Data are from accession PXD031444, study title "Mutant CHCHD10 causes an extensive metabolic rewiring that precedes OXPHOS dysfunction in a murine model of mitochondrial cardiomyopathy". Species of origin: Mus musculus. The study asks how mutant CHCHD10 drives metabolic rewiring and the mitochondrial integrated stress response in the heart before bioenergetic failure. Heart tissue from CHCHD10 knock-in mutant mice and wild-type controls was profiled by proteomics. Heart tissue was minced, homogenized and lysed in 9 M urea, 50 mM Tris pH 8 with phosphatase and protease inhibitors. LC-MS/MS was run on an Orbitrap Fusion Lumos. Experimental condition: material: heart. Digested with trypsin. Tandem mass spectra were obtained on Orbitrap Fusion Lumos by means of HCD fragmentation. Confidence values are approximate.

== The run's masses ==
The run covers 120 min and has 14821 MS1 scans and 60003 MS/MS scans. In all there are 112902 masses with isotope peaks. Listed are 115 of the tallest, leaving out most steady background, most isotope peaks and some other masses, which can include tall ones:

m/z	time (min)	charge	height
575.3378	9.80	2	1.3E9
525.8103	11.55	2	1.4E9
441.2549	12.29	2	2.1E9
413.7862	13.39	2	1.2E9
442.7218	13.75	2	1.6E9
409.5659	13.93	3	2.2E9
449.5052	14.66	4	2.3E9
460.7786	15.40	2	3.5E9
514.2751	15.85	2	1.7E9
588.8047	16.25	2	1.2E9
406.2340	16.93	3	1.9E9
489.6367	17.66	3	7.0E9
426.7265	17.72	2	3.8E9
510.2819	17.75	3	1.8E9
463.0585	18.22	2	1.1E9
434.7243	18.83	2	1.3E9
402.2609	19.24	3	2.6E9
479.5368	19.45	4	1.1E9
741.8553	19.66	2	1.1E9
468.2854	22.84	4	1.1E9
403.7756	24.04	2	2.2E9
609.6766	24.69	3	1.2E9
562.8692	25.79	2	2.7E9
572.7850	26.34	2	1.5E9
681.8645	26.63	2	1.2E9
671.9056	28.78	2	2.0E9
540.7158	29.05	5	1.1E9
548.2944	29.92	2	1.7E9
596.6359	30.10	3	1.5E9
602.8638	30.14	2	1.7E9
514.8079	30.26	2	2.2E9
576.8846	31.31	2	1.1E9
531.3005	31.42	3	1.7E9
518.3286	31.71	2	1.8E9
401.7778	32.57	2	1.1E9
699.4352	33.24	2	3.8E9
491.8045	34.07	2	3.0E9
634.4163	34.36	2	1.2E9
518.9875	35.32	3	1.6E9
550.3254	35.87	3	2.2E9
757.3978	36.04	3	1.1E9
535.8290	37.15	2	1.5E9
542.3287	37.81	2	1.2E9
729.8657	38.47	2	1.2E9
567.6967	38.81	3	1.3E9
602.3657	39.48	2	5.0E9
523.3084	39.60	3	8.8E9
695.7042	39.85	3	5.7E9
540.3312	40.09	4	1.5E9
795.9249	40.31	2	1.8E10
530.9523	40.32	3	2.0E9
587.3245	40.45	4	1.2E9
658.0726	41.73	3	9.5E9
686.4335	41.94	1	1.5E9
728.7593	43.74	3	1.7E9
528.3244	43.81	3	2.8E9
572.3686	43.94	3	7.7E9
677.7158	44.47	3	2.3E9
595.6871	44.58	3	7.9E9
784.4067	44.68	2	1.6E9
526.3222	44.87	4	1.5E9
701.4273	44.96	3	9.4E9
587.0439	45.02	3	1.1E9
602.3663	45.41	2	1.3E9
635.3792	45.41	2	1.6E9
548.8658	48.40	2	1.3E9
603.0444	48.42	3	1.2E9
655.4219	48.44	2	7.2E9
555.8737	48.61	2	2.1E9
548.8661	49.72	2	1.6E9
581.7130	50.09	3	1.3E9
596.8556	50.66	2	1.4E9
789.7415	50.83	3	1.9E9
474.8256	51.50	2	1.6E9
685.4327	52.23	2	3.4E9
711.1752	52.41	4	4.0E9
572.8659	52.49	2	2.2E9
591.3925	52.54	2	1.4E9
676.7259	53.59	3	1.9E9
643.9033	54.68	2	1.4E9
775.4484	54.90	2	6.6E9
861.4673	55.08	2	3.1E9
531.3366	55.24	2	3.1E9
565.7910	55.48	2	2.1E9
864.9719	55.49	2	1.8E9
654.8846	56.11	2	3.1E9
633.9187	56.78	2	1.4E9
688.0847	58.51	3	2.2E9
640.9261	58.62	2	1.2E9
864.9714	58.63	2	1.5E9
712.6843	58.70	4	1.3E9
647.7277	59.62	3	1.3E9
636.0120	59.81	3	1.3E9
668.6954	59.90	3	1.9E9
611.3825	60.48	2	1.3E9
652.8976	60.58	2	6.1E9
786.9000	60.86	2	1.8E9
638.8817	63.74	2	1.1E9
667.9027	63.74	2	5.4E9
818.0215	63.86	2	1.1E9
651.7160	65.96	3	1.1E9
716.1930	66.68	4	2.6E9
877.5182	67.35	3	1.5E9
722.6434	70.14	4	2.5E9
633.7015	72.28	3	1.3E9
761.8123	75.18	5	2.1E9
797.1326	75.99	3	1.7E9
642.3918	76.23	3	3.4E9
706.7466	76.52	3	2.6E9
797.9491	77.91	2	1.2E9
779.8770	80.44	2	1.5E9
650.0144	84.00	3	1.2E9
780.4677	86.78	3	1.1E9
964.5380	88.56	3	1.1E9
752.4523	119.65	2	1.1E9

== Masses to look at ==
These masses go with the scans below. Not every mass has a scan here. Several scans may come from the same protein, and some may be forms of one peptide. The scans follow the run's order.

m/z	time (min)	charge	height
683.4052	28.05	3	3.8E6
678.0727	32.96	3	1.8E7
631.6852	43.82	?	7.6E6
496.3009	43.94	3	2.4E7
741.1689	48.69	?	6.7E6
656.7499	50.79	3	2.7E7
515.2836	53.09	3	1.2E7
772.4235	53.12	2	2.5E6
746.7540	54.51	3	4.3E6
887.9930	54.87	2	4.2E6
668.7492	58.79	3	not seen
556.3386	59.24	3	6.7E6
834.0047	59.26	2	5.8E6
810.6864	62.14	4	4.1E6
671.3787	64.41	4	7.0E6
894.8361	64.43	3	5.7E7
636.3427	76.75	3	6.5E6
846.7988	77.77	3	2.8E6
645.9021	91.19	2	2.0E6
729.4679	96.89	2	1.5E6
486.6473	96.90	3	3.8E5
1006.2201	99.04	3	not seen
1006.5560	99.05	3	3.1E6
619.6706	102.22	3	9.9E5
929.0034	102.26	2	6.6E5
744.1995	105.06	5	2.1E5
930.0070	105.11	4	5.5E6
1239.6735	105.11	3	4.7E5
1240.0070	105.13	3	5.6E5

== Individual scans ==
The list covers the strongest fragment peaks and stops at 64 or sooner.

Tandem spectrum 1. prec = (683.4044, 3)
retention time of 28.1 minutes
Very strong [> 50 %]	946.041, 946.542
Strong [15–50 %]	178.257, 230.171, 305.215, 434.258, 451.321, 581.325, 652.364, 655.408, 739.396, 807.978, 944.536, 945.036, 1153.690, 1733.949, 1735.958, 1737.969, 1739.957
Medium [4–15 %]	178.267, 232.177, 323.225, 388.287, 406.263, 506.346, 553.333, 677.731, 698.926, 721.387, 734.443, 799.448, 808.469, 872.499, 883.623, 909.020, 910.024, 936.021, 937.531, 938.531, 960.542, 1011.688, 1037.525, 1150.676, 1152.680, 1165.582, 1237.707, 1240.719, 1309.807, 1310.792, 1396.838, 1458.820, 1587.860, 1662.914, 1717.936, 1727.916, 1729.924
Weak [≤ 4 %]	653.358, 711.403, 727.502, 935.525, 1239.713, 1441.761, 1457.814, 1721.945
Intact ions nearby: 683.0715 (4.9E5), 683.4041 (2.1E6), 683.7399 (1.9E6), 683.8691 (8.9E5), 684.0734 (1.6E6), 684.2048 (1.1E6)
Ranking:
#1 [+304.2071]-EFASP[+15.9949]GQQK[+304.2071]K[+304.2071]	moderate
Protein: Voltage-gated monoatomic cation channel TMEM109 (Tmem109, Q3UBX0), if the peptide is right
What each peak is: 305.215 = whole tag | 406.263 = a(1) | 434.258 = b(1) | 451.321 = y(1) | 506.346 = y(3) 2+ | 553.333 = a(2) | 581.325 = b(2) | 652.364 = b(3) | 655.408 = y(6) 2+ | 677.731 = p-NH3 3+ | 698.926 = y(7) 2+ | 711.403 = a(4) | 721.387 = b(4)-H2O | 734.443 = y(8) 2+ | 739.396 = b(4) | 799.448 = b(9) 2+ | 807.978 = y(9) 2+ | 883.623 = y(2) | 1011.688 = y(3) | 1037.525 = b(7) | 1165.582 = b(8) | 1309.807 = y(6) | 1396.838 = y(7)

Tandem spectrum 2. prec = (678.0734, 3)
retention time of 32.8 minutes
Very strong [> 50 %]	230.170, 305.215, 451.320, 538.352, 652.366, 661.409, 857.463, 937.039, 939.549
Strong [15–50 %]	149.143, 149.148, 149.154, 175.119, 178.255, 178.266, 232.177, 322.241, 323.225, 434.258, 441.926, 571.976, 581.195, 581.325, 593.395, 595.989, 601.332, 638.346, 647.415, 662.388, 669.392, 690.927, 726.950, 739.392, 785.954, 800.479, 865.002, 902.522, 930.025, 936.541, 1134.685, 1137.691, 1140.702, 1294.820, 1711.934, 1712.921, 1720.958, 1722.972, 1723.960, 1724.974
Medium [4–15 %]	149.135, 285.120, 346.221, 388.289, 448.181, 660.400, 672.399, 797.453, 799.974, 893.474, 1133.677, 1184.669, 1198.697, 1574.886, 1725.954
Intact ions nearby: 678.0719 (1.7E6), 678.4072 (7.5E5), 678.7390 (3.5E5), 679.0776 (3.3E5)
Ranking:
#1 [+304.2071]-EFASPGQQK[+304.2071]K[+304.2071]	very strong
Protein: Voltage-gated monoatomic cation channel TMEM109 (Tmem109, Q3UBX0)
What each peak is: 305.215 = whole tag | 434.258 = b(1) | 451.320 = y(1) | 581.325 = b(2) | 647.415 = y(6) 2+ | 652.366 = b(3) | 672.399 = p-NH3 3+ | 690.927 = y(7) 2+ | 739.392 = b(4) | 799.974 = y(9) 2+ | 800.479 = y(9) 2+ isotope | 893.474 = b(6)

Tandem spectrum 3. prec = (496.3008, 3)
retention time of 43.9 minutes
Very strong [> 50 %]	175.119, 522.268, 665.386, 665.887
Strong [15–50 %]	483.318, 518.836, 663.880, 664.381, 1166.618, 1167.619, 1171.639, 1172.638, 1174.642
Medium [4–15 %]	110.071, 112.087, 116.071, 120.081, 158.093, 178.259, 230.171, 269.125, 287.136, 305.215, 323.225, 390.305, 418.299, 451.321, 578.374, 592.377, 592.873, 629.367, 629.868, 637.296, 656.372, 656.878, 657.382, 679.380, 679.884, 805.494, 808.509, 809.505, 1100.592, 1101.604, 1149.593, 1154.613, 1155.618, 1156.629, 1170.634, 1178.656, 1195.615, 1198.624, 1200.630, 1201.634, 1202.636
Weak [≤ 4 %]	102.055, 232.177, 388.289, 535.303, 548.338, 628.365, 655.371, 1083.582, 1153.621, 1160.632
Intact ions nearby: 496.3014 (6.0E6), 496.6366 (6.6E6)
Ranking:
#1 [+304.2071]-IK[+304.2071]DAFER	very strong
Protein: 6-phosphogluconate dehydrogenase, decarboxylating (Pgd, Q9DCD0)
What each peak is: 102.055 = imm. E | 112.087 = imm. R-NH3 | 120.081 = imm. F | 158.093 = y(1)-NH3 | 175.119 = y(1) | 287.136 = y(2)-NH3 | 305.215 = whole tag | 390.305 = a(1) | 418.299 = b(1) | 483.318 = b(3) 2+ | 518.836 = b(4) 2+ | 522.268 = y(4) | 535.303 = y(6) 2+ | 592.377 = b(5) 2+ | 592.873 = b(5) 2+ isotope | 637.296 = y(5)

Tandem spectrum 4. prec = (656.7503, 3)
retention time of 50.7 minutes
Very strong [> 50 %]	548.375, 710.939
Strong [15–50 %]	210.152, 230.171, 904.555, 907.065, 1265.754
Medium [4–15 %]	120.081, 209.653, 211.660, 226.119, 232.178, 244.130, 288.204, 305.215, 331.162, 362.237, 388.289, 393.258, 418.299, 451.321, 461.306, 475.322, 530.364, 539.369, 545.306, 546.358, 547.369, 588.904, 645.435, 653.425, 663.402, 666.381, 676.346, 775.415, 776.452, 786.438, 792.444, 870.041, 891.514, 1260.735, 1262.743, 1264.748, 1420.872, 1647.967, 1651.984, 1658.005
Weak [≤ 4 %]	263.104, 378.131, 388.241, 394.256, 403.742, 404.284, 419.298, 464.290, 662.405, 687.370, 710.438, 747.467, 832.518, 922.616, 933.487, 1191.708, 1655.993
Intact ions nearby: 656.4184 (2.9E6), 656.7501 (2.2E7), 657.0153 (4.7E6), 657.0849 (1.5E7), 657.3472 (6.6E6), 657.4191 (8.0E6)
Ranking:
#1 [+304.2071]-GLAVK[+304.2071]VEDPK[+304.2071]	very strong
Protein: ADP-ribose glycohydrolase MACROD1 (Macrod1, Q922B1)
What each peak is: 305.215 = whole tag | 362.237 = b(1) | 451.321 = y(1) | 475.322 = b(2) | 530.364 = b(5)-H2O 2+ | 539.369 = b(5) 2+ | 546.358 = b(3) | 548.375 = y(2) | 588.904 = b(6) 2+ | 653.425 = b(7) 2+ | 663.402 = y(3) | 710.939 = b(8) 2+ | 747.467 = y(8) 2+ | 775.415 = y(4)-NH3 | 776.452 = int(K[+304.2071]VED) | 792.444 = y(4) | 891.514 = y(5) | 1420.872 = b(8)

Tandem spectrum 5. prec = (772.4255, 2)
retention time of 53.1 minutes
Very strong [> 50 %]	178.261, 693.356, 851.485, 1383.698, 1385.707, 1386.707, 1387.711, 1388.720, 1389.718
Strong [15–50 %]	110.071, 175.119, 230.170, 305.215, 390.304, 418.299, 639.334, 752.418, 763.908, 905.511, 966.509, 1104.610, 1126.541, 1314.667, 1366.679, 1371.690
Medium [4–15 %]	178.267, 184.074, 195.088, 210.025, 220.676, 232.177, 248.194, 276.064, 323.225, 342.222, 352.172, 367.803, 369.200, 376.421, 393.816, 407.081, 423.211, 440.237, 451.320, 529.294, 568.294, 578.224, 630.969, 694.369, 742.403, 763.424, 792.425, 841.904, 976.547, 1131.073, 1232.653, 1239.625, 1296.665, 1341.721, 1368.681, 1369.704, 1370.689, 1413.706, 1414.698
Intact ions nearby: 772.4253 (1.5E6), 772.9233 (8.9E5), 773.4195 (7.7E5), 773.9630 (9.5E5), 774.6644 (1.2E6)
Ranking:
#1 [+304.2071]-LC[+57.0215]DVLAQAGHR	very strong
Protein: Sulfite oxidase, mitochondrial (Suox, Q8R086)
What each peak is: 110.071 = imm. H | 175.119 = y(1) | 305.215 = whole tag | 352.172 = y(3)-NH3 | 369.200 = y(3) | 390.304 = a(1) | 418.299 = b(1) | 423.211 = y(4)-NH3 | 440.237 = y(4) | 568.294 = y(5) | 639.334 = y(6) | 693.356 = b(3) | 752.418 = y(7) | 763.424 = p-H2O 2+ | 763.908 = p-NH3 2+ | 792.425 = b(4) | 851.485 = y(8) | 905.511 = b(5) | 966.509 = y(9) | 976.547 = b(6) | 1104.610 = b(7) | 1126.541 = y(10) | 1232.653 = b(9)

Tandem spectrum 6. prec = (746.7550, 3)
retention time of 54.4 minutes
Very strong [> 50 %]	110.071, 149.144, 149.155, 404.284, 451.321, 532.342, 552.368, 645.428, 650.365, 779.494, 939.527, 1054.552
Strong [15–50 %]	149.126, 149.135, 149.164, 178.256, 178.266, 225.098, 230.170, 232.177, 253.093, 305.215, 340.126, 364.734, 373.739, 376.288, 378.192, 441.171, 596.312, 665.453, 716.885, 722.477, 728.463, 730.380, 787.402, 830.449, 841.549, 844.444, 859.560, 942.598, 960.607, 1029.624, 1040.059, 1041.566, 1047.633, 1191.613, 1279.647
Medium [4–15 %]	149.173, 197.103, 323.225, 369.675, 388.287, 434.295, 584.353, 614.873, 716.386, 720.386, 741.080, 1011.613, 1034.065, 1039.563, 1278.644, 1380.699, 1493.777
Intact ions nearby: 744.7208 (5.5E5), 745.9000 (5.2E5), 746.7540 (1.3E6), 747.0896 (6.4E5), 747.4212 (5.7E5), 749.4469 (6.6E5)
Ranking:
#1 [+304.2071]-VQITLTSHDC[+57.0215]GGLTK[+304.2071]	very strong
Protein: Pterin-4-alpha-carbinolamine dehydratase 2 (Pcbd2, Q9CZL5)
What each peak is: 110.071 = imm. H | 197.103 = int(SH-CO) | 225.098 = int(SH) | 253.093 = int(HD) | 305.215 = whole tag | 340.126 = int(SHD) | 376.288 = a(1) | 404.284 = b(1) | 434.295 = y(1)-NH3 | 441.171 = int(TSHD) | 451.321 = y(1) | 532.342 = b(2) | 552.368 = y(2) | 596.312 = y(8) 2+ | 645.428 = b(3) | 650.365 = b(9) 2+ | 665.453 = y(3) | 722.477 = y(4) | 728.463 = b(4)-H2O | 730.380 = b(10) 2+ | 741.080 = p-NH3 3+ | 779.494 = y(5) | 787.402 = b(12) 2+ | 841.549 = b(5)-H2O | 859.560 = b(5) | 939.527 = y(6) | 942.598 = b(6)-H2O | 960.607 = b(6) | 1029.624 = b(7)-H2O | 1047.633 = b(7) | 1054.552 = y(7) | 1191.613 = y(8) | 1278.644 = y(9)

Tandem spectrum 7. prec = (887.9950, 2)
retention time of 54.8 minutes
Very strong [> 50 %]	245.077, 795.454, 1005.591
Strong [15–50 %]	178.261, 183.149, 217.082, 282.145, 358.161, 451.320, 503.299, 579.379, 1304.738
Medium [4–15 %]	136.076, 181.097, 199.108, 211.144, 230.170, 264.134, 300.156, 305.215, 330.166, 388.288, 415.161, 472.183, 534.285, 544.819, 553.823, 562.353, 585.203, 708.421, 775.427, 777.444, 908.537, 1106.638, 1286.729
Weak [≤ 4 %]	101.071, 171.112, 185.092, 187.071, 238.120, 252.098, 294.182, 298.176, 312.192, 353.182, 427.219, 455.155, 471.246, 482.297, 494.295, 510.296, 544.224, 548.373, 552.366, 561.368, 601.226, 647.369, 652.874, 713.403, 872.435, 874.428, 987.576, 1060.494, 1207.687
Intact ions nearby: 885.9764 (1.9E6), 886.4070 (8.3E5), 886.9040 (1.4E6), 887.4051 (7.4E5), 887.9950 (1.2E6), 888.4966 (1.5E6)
Ranking:
#1 DEILPTTPISEQK[+304.2071]	very strong
Protein: Small ribosomal subunit protein uS3 (Rps3, P62908)
What each peak is: 101.071 = imm. Q | 171.112 = int(PT-CO) | 181.097 = int(PT-H2O) | 183.149 = int(LP-CO) | 199.108 = int(PT) | 211.144 = int(LP) | 217.082 = a(2) | 245.077 = b(2) | 282.145 = int(PTT-H2O) | 294.182 = int(LPT-H2O) | 298.176 = int(PIS) | 300.156 = int(PTT) | 305.215 = whole tag | 312.192 = int(LPT) | 330.166 = a(3) | 358.161 = b(3) | 427.219 = int(PISE) | 451.320 = y(1) | 471.246 = b(4) | 494.295 = y(6)-H2O 2+ | 503.299 = y(6) 2+ | 510.296 = int(PTTPI) | 544.819 = y(7)-H2O 2+ | 553.823 = y(7) 2+ | 561.368 = y(2)-H2O | 562.353 = y(2)-NH3 | 579.379 = y(2) | 652.874 = y(9) 2+ | 708.421 = y(3) | 777.444 = y(4)-H2O | 795.454 = y(4) | 908.537 = y(5) | 987.576 = y(6)-H2O | 1005.591 = y(6) | 1106.638 = y(7) | 1207.687 = y(8) | 1286.729 = y(9)-H2O | 1304.738 = y(9)

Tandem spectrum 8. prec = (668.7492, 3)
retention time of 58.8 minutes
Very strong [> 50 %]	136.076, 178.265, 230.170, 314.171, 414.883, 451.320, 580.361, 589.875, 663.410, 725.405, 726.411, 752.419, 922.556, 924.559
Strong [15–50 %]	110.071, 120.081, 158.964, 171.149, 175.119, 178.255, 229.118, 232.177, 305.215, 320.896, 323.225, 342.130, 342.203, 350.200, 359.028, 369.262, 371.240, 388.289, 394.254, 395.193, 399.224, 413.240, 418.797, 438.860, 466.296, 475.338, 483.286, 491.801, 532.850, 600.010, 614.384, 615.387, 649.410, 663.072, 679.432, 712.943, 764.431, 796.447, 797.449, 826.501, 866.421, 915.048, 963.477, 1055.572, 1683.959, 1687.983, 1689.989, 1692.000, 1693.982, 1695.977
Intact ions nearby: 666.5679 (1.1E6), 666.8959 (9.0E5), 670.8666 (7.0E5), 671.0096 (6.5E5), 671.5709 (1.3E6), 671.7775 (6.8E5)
Ranking:
#1 [+304.2071]-K[+304.2071]VINDFVEK[+304.2071]	very strong
Protein: Alpha-1-antitrypsin 1-4 (Serpina1d, Q00897) (or a close relative)
What each peak is: 120.081 = imm. F | 305.215 = whole tag | 369.262 = b(1) 2+ | 418.797 = b(2) 2+ | 451.320 = y(1) | 475.338 = b(3) 2+ | 580.361 = y(2) | 589.875 = b(5) 2+ | 663.072 = p-NH3 3+ | 663.410 = b(6) 2+ | 679.432 = y(3) | 712.943 = b(7) 2+ | 826.501 = y(4) | 1055.572 = y(6)

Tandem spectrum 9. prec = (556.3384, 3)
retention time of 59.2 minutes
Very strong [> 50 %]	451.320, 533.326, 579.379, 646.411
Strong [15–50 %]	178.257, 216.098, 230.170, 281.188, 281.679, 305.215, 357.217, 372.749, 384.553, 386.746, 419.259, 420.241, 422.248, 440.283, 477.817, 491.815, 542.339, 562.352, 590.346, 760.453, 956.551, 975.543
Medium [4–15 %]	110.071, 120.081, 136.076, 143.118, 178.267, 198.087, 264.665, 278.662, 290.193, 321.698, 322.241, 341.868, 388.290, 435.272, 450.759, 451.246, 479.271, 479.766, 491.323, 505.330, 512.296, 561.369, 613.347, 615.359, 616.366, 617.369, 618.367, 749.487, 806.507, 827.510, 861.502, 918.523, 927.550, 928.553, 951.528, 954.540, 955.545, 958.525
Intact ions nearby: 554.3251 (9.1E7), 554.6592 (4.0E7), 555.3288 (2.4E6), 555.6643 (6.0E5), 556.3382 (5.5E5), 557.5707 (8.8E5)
Ranking:
#1 [+304.2071]-DLLNTGGLQK[+304.2071]	very strong
Protein: Plakophilin-2 (Pkp2, Q9CQ73)
What each peak is: 198.087 = int(NT-H2O) | 216.098 = int(NT) | 281.679 = y(2)-NH3 2+ | 290.193 = y(2) 2+ | 305.215 = whole tag | 420.241 = b(1) | 451.320 = y(1) | 505.330 = a(2) | 533.326 = b(2) | 561.369 = y(2)-H2O | 562.352 = y(2)-NH3 | 579.379 = y(2) | 646.411 = b(3) | 749.487 = y(4) | 760.453 = b(4) | 806.507 = y(5) | 861.502 = b(5) | 918.523 = b(6) | 958.525 = b(7)-NH3 | 975.543 = b(7)

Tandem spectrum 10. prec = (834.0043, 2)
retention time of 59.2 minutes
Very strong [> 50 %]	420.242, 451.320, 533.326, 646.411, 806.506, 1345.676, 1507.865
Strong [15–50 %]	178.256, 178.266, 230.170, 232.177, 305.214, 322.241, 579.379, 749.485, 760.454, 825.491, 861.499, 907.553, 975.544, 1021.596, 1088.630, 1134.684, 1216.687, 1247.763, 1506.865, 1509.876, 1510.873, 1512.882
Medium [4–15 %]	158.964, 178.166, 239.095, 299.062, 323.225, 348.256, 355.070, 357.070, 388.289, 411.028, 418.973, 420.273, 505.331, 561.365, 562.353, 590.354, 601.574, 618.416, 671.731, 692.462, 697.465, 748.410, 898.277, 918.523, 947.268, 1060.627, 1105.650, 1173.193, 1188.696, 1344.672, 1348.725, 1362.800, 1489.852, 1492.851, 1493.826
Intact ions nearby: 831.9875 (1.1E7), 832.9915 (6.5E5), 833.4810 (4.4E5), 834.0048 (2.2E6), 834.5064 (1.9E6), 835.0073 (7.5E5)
Same neutral mass as scan 9, in a different charge state and at about the same time. The peaks in common include that scan's b(4), b(5), b(6), b(7), y(1), y(2), y(4) and y(5).
Ranking:
#1 [+304.2071]-DLLNTGGLQK[+304.2071]	very strong
Protein: Plakophilin-2 (Pkp2, Q9CQ73)
What each peak is: 305.214 = whole tag | 420.242 = b(1) | 451.320 = y(1) | 505.331 = a(2) | 533.326 = b(2) | 561.365 = y(2)-H2O | 562.353 = y(2)-NH3 | 579.379 = y(2) | 618.416 = a(3) | 646.411 = b(3) | 692.462 = y(3) | 749.485 = y(4) | 760.454 = b(4) | 806.506 = y(5) | 825.491 = p-NH3 2+ | 861.499 = b(5) | 907.553 = y(6) | 918.523 = b(6) | 975.544 = b(7) | 1021.596 = y(7) | 1060.627 = a(8) | 1088.630 = b(8) | 1134.684 = y(8) | 1188.696 = a(9) | 1216.687 = b(9) | 1247.763 = y(9)

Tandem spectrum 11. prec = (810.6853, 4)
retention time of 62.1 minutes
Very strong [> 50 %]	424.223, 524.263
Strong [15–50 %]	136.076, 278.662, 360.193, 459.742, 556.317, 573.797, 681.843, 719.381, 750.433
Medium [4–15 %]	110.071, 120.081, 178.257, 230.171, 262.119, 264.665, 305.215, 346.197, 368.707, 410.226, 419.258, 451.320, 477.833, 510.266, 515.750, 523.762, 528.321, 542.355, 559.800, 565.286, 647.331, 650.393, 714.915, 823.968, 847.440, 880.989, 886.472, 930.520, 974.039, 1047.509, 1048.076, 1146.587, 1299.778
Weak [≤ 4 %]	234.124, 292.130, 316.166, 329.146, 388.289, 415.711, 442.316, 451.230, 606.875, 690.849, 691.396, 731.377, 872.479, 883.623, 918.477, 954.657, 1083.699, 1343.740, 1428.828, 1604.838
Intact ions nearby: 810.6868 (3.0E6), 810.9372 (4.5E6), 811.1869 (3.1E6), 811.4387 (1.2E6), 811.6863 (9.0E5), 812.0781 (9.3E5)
Ranking:
#1 [+304.2071]-NHYQAEVFSVNFAESEEAK[+304.2071]K[+304.2071]	very strong
Protein: Alpha-1-antitrypsin 1-4 (Serpina1d, Q00897) (or a close relative)
What each peak is: 110.071 = imm. H | 120.081 = imm. F | 136.076 = imm. Y | 234.124 = int(NF-CO) | 262.119 = int(NF) | 278.662 = b(2) 2+ | 292.130 = int(YQ) | 305.215 = whole tag | 329.146 = int(QAE) | 360.193 = b(3) 2+ | 415.711 = b(4)-NH3 2+ | 419.258 = b(1) | 424.223 = b(4) 2+ | 442.316 = y(2) 2+ | 451.230 = b(5)-NH3 2+ | 451.320 = y(1) | 459.742 = b(5) 2+ | 477.833 = y(3) 2+ | 515.750 = b(6)-NH3 2+ | 524.263 = b(6) 2+ | 528.321 = a(2) | 542.355 = y(4) 2+ | 556.317 = b(2) | 565.286 = b(7)-NH3 2+ | 573.797 = b(7) 2+ | 606.875 = y(5) 2+ | 647.331 = b(8) 2+ | 650.393 = y(6) 2+ | 681.843 = b(9)-H2O 2+ | 690.849 = b(9) 2+ | 714.915 = y(7) 2+ | 719.381 = b(3) | 731.377 = b(10)-H2O 2+ | 750.433 = y(8) 2+ | 823.968 = y(9) 2+ | 847.440 = b(4) | 872.479 = y(10)-NH3 2+ | 880.989 = y(10) 2+ | 883.623 = y(2) | 918.477 = b(5) | 930.520 = y(11) 2+ | 954.657 = y(3) | 974.039 = y(12) 2+ | 1083.699 = y(4) | 1146.587 = b(7) | 1299.778 = y(6) | 1428.828 = y(7)

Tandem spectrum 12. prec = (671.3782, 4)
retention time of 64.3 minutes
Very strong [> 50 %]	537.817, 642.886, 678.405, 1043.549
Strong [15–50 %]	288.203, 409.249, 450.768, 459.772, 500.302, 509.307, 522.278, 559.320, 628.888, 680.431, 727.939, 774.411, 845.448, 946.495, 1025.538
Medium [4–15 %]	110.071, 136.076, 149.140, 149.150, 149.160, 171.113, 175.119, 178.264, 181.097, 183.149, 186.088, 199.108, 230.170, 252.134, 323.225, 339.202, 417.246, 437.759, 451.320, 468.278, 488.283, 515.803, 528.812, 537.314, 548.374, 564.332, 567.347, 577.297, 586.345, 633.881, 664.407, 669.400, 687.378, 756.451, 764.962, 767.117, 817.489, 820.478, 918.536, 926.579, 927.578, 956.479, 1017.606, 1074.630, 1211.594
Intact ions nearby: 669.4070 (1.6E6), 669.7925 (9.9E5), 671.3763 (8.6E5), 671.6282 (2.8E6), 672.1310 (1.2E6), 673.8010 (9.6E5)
Ranking:
#1 [+304.2071]-YVIHTVGPIAVGQPTASQAAELR	very strong
Protein: ADP-ribose glycohydrolase MACROD1 (Macrod1, Q922B1)
What each peak is: 110.071 = imm. H | 136.076 = imm. Y | 171.113 = int(AV) | 175.119 = y(1) | 181.097 = int(PT-H2O) | 186.088 = int(GQ) | 199.108 = int(PT) | 288.203 = y(2) | 339.202 = int(GPIA) | 409.249 = b(4) 2+ | 417.246 = y(3) | 450.768 = b(5)-H2O 2+ | 459.772 = b(5) 2+ | 468.278 = b(1) | 488.283 = y(4) | 500.302 = b(6)-H2O 2+ | 509.307 = b(6) 2+ | 522.278 = y(10) 2+ | 528.812 = b(7)-H2O 2+ | 537.817 = b(7) 2+ | 559.320 = y(5) | 567.347 = b(2) | 577.297 = y(11)-H2O 2+ | 586.345 = b(8) 2+ | 633.881 = b(9)-H2O 2+ | 642.886 = b(9) 2+ | 669.400 = b(10)-H2O 2+ | 678.405 = b(10) 2+ | 680.431 = b(3) | 687.378 = y(6) | 727.939 = b(11) 2+ | 756.451 = b(12) 2+ | 774.411 = y(7) | 817.489 = b(4) | 820.478 = b(13) 2+ | 845.448 = y(8) | 918.536 = b(5) | 946.495 = y(9) | 1017.606 = b(6) | 1025.538 = y(10)-H2O | 1043.549 = y(10) | 1074.630 = b(7) | 1211.594 = y(12)-NH3

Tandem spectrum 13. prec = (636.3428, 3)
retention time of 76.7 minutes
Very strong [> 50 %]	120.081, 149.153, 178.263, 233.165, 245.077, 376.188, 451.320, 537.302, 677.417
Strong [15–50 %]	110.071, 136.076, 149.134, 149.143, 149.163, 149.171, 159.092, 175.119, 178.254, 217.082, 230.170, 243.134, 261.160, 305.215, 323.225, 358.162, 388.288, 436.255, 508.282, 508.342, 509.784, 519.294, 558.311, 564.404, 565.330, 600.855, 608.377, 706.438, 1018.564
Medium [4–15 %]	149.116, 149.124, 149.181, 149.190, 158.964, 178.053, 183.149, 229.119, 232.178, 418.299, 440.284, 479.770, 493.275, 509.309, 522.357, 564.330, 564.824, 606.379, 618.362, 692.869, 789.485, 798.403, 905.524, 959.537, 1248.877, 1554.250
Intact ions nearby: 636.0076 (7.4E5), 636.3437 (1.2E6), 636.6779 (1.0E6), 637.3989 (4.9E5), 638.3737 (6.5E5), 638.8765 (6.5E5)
Ranking: none found

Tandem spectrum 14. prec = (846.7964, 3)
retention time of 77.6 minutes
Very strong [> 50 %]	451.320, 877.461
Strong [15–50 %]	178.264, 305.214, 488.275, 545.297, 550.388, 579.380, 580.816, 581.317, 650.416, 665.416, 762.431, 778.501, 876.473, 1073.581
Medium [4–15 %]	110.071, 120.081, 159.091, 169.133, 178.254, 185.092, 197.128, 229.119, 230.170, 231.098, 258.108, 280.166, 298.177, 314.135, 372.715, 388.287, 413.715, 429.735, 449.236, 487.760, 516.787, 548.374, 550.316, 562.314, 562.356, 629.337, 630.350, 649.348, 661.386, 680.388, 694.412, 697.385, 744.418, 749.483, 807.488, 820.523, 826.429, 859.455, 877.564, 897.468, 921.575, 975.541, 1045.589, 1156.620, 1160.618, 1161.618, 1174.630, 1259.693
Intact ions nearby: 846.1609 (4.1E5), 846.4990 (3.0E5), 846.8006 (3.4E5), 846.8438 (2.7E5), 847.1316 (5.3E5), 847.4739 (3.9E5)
Ranking:
#1 [+304.2071]-NTELDPVTTEEQVLDVK[+304.2071]	very strong
Protein: Mitofusin-2 (Mfn2, Q80U63)
What each peak is: 169.133 = int(PV-CO) | 197.128 = int(PV) | 229.119 = int(LD) | 231.098 = int(TE) | 258.108 = int(EQ) | 280.166 = int(PVT-H2O) | 298.177 = int(PVT) | 305.214 = whole tag | 451.320 = y(1) | 550.388 = y(2) | 649.348 = b(3) | 665.416 = y(3) | 744.418 = b(4)-H2O | 762.431 = b(4) | 778.501 = y(4) | 859.455 = b(5)-H2O | 877.461 = b(5) | 877.564 = y(5) | 1045.589 = a(7) | 1073.581 = b(7) | 1156.620 = b(8)-H2O | 1174.630 = b(8)

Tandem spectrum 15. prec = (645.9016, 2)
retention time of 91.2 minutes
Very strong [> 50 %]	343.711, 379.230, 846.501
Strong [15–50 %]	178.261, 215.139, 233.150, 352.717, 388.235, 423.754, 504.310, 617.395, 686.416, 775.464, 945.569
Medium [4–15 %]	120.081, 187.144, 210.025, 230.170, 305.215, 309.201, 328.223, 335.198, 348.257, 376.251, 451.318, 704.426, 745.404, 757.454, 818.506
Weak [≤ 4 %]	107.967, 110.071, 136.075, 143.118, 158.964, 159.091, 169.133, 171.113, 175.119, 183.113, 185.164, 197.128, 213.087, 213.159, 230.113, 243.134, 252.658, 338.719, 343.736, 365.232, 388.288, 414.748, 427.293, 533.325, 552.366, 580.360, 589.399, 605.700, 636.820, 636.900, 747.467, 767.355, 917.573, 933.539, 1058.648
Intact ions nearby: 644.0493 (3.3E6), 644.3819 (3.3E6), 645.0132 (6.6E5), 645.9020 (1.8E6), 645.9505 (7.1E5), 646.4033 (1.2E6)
Ranking: none found

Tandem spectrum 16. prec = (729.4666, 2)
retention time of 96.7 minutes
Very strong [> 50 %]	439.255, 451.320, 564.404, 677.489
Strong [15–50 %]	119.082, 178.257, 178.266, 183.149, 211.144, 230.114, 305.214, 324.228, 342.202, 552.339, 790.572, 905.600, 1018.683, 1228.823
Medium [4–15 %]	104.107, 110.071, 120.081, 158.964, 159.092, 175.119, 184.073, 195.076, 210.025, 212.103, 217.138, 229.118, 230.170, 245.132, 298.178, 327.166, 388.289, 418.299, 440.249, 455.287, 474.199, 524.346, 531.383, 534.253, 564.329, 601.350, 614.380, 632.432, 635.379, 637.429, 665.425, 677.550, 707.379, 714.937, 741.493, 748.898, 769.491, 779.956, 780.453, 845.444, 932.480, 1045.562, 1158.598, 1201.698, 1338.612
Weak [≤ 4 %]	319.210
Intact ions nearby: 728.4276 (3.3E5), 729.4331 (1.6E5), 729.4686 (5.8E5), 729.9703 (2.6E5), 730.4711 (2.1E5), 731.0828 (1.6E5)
Ranking:
#1 TQPIVEILLK[+304.2071]	very strong
Protein: Calcium-binding protein 39-like (Cab39l, Q9DB16)
What each peak is: 212.103 = b(2)-H2O | 230.114 = b(2) | 305.214 = whole tag | 327.166 = b(3) | 342.202 = int(IVE) | 439.255 = int(PIVE) | 440.249 = b(4) | 451.320 = y(1) | 455.287 = int(IVEI) | 552.339 = int(PIVEI) | 564.404 = y(2) | 665.425 = int(PIVEIL) | 677.489 = y(3) | 790.572 = y(4) | 1018.683 = y(6) | 1228.823 = y(8)

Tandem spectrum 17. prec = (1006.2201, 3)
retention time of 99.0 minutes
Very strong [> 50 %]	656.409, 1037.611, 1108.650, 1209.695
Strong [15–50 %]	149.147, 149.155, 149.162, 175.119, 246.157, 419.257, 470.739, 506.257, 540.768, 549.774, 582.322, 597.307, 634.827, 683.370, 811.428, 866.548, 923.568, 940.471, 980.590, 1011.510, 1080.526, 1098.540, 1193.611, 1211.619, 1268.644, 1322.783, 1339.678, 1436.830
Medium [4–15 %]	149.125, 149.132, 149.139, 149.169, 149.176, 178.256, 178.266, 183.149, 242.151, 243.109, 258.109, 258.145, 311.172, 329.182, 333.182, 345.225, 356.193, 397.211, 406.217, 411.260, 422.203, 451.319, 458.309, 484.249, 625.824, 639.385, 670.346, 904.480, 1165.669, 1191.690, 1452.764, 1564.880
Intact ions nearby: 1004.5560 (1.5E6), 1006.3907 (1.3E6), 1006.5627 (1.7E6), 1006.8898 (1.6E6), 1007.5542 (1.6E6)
Ranking:
#1 [+304.2071]-NYTQEASLGALQNLTAGGGPIPTLVAR	very strong
Protein: Plakophilin-2 (Pkp2, Q9CQ73)
What each peak is: 175.119 = y(1) | 242.151 = int(LQ) | 243.109 = int(QN) | 246.157 = y(2) | 258.109 = int(QE) | 258.145 = int(SLG) | 311.172 = int(NLT-H2O) | 329.182 = int(NLT) | 345.225 = y(3) | 356.193 = int(LQN) | 411.260 = int(PTLV) | 419.257 = b(1) | 458.309 = y(4) | 582.322 = b(2) | 639.385 = y(6)-NH3 | 656.409 = y(6) | 683.370 = b(3) | 811.428 = b(4) | 866.548 = y(8) | 923.568 = y(9) | 940.471 = b(5) | 980.590 = y(10) | 1011.510 = b(6) | 1037.611 = y(11) | 1080.526 = b(7)-H2O | 1098.540 = b(7) | 1108.650 = y(12) | 1191.690 = y(13)-H2O | 1193.611 = b(8)-H2O | 1209.695 = y(13) | 1211.619 = b(8) | 1268.644 = b(9) | 1322.783 = y(14) | 1339.678 = b(10) | 1436.830 = y(15) | 1452.764 = b(11) | 1564.880 = y(16)

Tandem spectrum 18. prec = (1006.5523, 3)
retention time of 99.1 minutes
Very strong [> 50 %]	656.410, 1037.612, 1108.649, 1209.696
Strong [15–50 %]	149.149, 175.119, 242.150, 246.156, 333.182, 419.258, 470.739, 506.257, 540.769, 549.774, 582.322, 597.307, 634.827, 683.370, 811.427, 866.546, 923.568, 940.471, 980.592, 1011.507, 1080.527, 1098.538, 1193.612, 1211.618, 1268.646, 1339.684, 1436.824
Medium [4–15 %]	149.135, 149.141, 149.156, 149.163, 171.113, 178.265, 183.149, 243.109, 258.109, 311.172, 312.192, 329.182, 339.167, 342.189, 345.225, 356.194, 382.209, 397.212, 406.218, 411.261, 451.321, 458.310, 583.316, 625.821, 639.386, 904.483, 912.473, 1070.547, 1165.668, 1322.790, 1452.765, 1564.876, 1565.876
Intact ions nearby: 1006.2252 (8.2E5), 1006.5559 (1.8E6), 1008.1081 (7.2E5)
Ranking:
#1 [+304.2071]-NYTQEASLGALQNLTAGGGPIPTLVAR as its M+1 isotope	very strong
Protein: Plakophilin-2 (Pkp2, Q9CQ73)
What each peak is: 171.113 = int(LG) | 175.119 = y(1) | 242.150 = int(LQ) | 243.109 = int(QN) | 246.156 = y(2) | 258.109 = int(QE) | 311.172 = int(NLT-H2O) | 312.192 = int(IPT) | 329.182 = int(NLT) | 345.225 = y(3) | 356.194 = int(LQN) | 411.261 = int(PTLV) | 419.258 = b(1) | 458.310 = y(4) | 582.322 = b(2) | 639.386 = y(6)-NH3 | 656.410 = y(6) | 683.370 = b(3) | 811.427 = b(4) | 866.546 = y(8) | 912.473 = a(5) | 923.568 = y(9) | 940.471 = b(5) | 980.592 = y(10) | 1011.507 = b(6) | 1037.612 = y(11) | 1070.547 = a(7) | 1080.527 = b(7)-H2O | 1098.538 = b(7) | 1108.649 = y(12) | 1193.612 = b(8)-H2O | 1209.696 = y(13) | 1211.618 = b(8) | 1268.646 = b(9) | 1322.790 = y(14) | 1339.684 = b(10) | 1436.824 = y(15) | 1452.765 = b(11) | 1564.876 = y(16) | 1565.876 = y(16) isotope

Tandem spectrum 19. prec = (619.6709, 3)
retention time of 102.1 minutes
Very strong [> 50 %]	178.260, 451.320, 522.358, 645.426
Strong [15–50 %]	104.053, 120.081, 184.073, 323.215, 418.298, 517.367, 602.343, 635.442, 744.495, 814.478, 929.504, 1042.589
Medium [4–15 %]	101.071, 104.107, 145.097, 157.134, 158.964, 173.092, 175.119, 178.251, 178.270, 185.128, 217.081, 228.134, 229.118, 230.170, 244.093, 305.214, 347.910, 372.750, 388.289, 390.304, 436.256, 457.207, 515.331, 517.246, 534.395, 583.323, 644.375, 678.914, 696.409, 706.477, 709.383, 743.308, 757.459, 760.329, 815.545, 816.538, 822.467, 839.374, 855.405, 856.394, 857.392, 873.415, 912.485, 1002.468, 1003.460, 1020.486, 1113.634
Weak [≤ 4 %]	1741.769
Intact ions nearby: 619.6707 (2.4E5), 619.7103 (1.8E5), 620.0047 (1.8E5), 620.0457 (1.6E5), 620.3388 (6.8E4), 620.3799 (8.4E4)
Ranking:
#1 TAMNVNEIFMAIAK[+304.2071]	very strong
Protein: Ras-related protein Rab-5C (Rab5c, P35278)
What each peak is: 104.053 = imm. M | 120.081 = imm. F | 145.097 = a(2) | 173.092 = b(2) | 305.214 = whole tag | 451.320 = y(1) | 457.207 = int(NVNE) | 517.246 = b(5) | 522.358 = y(2) | 635.442 = y(3) | 706.477 = y(4) | 743.308 = b(7)-NH3 | 760.329 = b(7) | 855.405 = b(8)-H2O | 856.394 = b(8)-NH3 | 857.392 = b(8)-NH3 isotope | 873.415 = b(8) | 1002.468 = b(9)-H2O | 1003.460 = b(9)-NH3 | 1020.486 = b(9)

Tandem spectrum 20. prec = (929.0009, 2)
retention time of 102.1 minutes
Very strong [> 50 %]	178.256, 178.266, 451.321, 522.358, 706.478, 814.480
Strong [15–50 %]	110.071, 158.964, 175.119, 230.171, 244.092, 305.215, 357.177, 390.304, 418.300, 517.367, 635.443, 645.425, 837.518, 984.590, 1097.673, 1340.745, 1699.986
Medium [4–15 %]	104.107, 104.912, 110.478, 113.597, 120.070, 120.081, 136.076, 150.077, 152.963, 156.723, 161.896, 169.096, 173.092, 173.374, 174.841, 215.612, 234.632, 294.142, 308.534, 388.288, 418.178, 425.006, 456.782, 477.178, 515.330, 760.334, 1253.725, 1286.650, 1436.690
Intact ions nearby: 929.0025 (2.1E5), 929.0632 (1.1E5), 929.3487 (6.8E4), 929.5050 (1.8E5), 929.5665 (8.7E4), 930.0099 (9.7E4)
Same neutral mass as scan 19, in a different charge state and at about the same time. Shared peaks include scan 19's b(2), b(7), y(1), y(2), y(3) and y(4).
Ranking:
#1 TAMNVNEIFMAIAK[+304.2071]	very strong
Protein: Ras-related protein Rab-5C (Rab5c, P35278)
What each peak is: 120.081 = imm. F | 173.092 = b(2) | 305.215 = whole tag | 357.177 = int(NEI) | 418.178 = b(4) | 451.321 = y(1) | 522.358 = y(2) | 635.443 = y(3) | 706.478 = y(4) | 760.334 = b(7) | 837.518 = y(5) | 984.590 = y(6) | 1097.673 = y(7) | 1340.745 = y(9)

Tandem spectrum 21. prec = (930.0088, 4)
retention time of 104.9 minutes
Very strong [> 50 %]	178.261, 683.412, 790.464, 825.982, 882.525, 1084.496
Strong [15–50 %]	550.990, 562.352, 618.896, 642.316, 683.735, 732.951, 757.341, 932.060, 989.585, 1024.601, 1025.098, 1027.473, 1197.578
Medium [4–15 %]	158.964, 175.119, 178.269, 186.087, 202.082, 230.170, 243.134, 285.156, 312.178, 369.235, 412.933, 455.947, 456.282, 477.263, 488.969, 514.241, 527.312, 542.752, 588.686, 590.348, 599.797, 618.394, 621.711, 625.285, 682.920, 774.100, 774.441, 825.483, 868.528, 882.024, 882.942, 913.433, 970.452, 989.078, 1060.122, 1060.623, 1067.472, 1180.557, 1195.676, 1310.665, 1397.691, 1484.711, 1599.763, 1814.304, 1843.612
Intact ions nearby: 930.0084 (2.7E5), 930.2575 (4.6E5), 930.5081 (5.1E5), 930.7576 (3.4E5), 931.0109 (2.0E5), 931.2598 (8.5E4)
Ranking:
#1 [+304.2071]-GDITK[+304.2071]LEVDAIVNAANSSLLGGGGVDGC[+57.0215]IHR	very strong
Protein: ADP-ribose glycohydrolase MACROD1 (Macrod1, Q922B1)
What each peak is: 175.119 = y(1) | 186.087 = int(NA) | 202.082 = int(NS) | 243.134 = int(LE) | 285.156 = int(VNA) | 312.178 = y(2) | 477.263 = b(2) | 514.241 = y(10) 2+ | 542.752 = y(11) 2+ | 562.352 = b(5) 2+ | 590.348 = b(3) | 618.896 = b(6) 2+ | 625.285 = y(5)-NH3 | 642.316 = y(5) | 683.412 = b(7) 2+ | 732.951 = b(8) 2+ | 757.341 = y(6) | 790.464 = b(9) 2+ | 825.982 = b(10) 2+ | 882.525 = b(11) 2+ | 913.433 = y(8) | 932.060 = b(12) 2+ | 970.452 = y(9) | 989.078 = b(13) 2+ | 989.585 = b(13) 2+ isotope | 1024.601 = b(14) 2+ | 1025.098 = b(14) 2+ isotope | 1027.473 = y(10) | 1060.122 = b(15) 2+ | 1060.623 = b(15) 2+ isotope | 1067.472 = y(11)-NH3 | 1084.496 = y(11) | 1180.557 = y(12)-NH3 | 1197.578 = y(12) | 1310.665 = y(13) | 1397.691 = y(14)

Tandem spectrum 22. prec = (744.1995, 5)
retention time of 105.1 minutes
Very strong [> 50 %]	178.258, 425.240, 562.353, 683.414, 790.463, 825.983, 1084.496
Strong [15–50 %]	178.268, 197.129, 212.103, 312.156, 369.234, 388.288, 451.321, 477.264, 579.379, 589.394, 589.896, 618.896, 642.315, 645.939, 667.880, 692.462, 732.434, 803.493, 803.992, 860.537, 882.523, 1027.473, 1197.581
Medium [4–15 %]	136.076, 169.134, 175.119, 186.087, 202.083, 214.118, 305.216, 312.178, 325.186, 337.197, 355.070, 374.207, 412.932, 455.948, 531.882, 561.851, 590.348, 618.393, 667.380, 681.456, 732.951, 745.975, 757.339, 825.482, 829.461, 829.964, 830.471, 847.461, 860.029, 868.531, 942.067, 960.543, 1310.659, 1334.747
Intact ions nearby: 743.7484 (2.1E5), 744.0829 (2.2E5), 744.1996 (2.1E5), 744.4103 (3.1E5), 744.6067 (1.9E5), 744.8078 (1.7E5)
Same neutral mass as scan 21, in a different charge state and at about the same time. Recurring here: that scan's y(1), y(2), y(5), y(6), y(10), y(11), y(12) and y(13).
Ranking:
#1 [+304.2071]-GDITK[+304.2071]LEVDAIVNAANSSLLGGGGVDGC[+57.0215]IHR	strong
Protein: ADP-ribose glycohydrolase MACROD1 (Macrod1, Q922B1)
What each peak is: 175.119 = y(1) | 214.118 = int(GGV) | 305.216 = whole tag | 312.178 = y(2) | 477.264 = b(2) | 562.353 = b(5) 2+ | 590.348 = b(3) | 618.896 = b(6) 2+ | 642.315 = y(5) | 683.414 = b(7) 2+ | 732.951 = b(8) 2+ | 757.339 = y(6) | 790.463 = b(9) 2+ | 825.983 = b(10) 2+ | 882.523 = b(11) 2+ | 1027.473 = y(10) | 1084.496 = y(11) | 1197.581 = y(12) | 1310.659 = y(13)

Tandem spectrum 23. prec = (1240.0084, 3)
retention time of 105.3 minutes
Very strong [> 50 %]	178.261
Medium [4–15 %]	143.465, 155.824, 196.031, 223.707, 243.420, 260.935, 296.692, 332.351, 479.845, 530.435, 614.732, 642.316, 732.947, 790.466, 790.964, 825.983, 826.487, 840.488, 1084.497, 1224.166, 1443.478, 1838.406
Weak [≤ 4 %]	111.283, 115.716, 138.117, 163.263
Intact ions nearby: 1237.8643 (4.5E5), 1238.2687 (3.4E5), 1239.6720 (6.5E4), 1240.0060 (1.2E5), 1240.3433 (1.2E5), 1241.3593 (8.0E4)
Ranking:
#1 [+304.2071]-GDITK[+304.2071]LEVDAIVNAANSSLLGGGGVDGC[+57.0215]IHR as its M+1 isotope	weak
Protein: ADP-ribose glycohydrolase MACROD1 (Macrod1, Q922B1), if the peptide is right
What each peak is: 642.316 = y(5) | 732.947 = b(8) 2+ | 790.466 = b(9) 2+ | 790.964 = b(9) 2+ isotope | 825.983 = b(10) 2+ | 826.487 = b(10) 2+ isotope | 1084.497 = y(11)

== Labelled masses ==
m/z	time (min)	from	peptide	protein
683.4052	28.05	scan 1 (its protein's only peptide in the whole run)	[+304.2071]-EFASP[+15.9949]GQQK[+304.2071]K[+304.2071] (uncertain)	Tmem109, if the peptide is right (rests on one peptide)
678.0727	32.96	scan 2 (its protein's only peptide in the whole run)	[+304.2071]-EFASPGQQK[+304.2071]K[+304.2071]	Tmem109 (rests on one peptide)
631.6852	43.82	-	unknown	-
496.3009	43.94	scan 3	[+304.2071]-IK[+304.2071]DAFER	Pgd
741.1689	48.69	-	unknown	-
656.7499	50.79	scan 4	[+304.2071]-GLAVK[+304.2071]VEDPK[+304.2071]	Macrod1
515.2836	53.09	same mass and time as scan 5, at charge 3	[+304.2071]-LC[+57.0215]DVLAQAGHR	Suox
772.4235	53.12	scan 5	[+304.2071]-LC[+57.0215]DVLAQAGHR	Suox
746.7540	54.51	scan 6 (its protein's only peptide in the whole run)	[+304.2071]-VQITLTSHDC[+57.0215]GGLTK[+304.2071]	Pcbd2 (rests on one peptide)
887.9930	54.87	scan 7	DEILPTTPISEQK[+304.2071]	Rps3
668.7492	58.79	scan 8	[+304.2071]-K[+304.2071]VINDFVEK[+304.2071]	Serpina1d (or a close relative)
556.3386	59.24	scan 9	[+304.2071]-DLLNTGGLQK[+304.2071]	Pkp2
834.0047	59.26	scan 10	[+304.2071]-DLLNTGGLQK[+304.2071]	Pkp2
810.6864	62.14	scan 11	[+304.2071]-NHYQAEVFSVNFAESEEAK[+304.2071]K[+304.2071]	Serpina1d (or a close relative)
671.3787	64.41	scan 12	[+304.2071]-YVIHTVGPIAVGQPTASQAAELR	Macrod1
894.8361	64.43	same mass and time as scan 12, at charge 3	[+304.2071]-YVIHTVGPIAVGQPTASQAAELR	Macrod1
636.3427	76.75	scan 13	unknown	-
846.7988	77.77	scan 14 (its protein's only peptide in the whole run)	[+304.2071]-NTELDPVTTEEQVLDVK[+304.2071]	Mfn2 (rests on one peptide)
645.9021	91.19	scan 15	unknown	-
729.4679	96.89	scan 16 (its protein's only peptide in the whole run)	TQPIVEILLK[+304.2071]	Cab39l (rests on one peptide)
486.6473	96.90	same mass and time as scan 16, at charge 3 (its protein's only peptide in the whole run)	TQPIVEILLK[+304.2071]	Cab39l (rests on one peptide)
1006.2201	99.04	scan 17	[+304.2071]-NYTQEASLGALQNLTAGGGPIPTLVAR	Pkp2
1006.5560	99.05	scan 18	[+304.2071]-NYTQEASLGALQNLTAGGGPIPTLVAR as its M+1 isotope	Pkp2
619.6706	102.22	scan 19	TAMNVNEIFMAIAK[+304.2071]	Rab5c
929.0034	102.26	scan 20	TAMNVNEIFMAIAK[+304.2071]	Rab5c
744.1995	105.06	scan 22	[+304.2071]-GDITK[+304.2071]LEVDAIVNAANSSLLGGGGVDGC[+57.0215]IHR	Macrod1
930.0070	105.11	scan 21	[+304.2071]-GDITK[+304.2071]LEVDAIVNAANSSLLGGGGVDGC[+57.0215]IHR	Macrod1
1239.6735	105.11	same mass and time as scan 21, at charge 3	[+304.2071]-GDITK[+304.2071]LEVDAIVNAANSSLLGGGGVDGC[+57.0215]IHR	Macrod1
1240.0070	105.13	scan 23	[+304.2071]-GDITK[+304.2071]LEVDAIVNAANSSLLGGGGVDGC[+57.0215]IHR as its M+1 isotope (uncertain)	Macrod1, if the peptide is right

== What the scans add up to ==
- Scans 4, 12, 21 and 22: 3 peptides of ADP-ribose glycohydrolase MACROD1 (Macrod1, Q922B1). These scans cover residues 132-141, 157-187 and 220-242 of its 323 residues. Scan 23 may belong here too.
- Scans 8 and 11: 2 peptides of Alpha-1-antitrypsin 1-4 (Serpina1d, Q00897). These scans cover residues 154-181 of its 413 residues. Each could also come from a close relative.
- Scans 9, 10, 17 and 18: 2 peptides of Plakophilin-2 (Pkp2, Q9CQ73). These scans cover residues 610-636 and 726-735 of its 795 residues.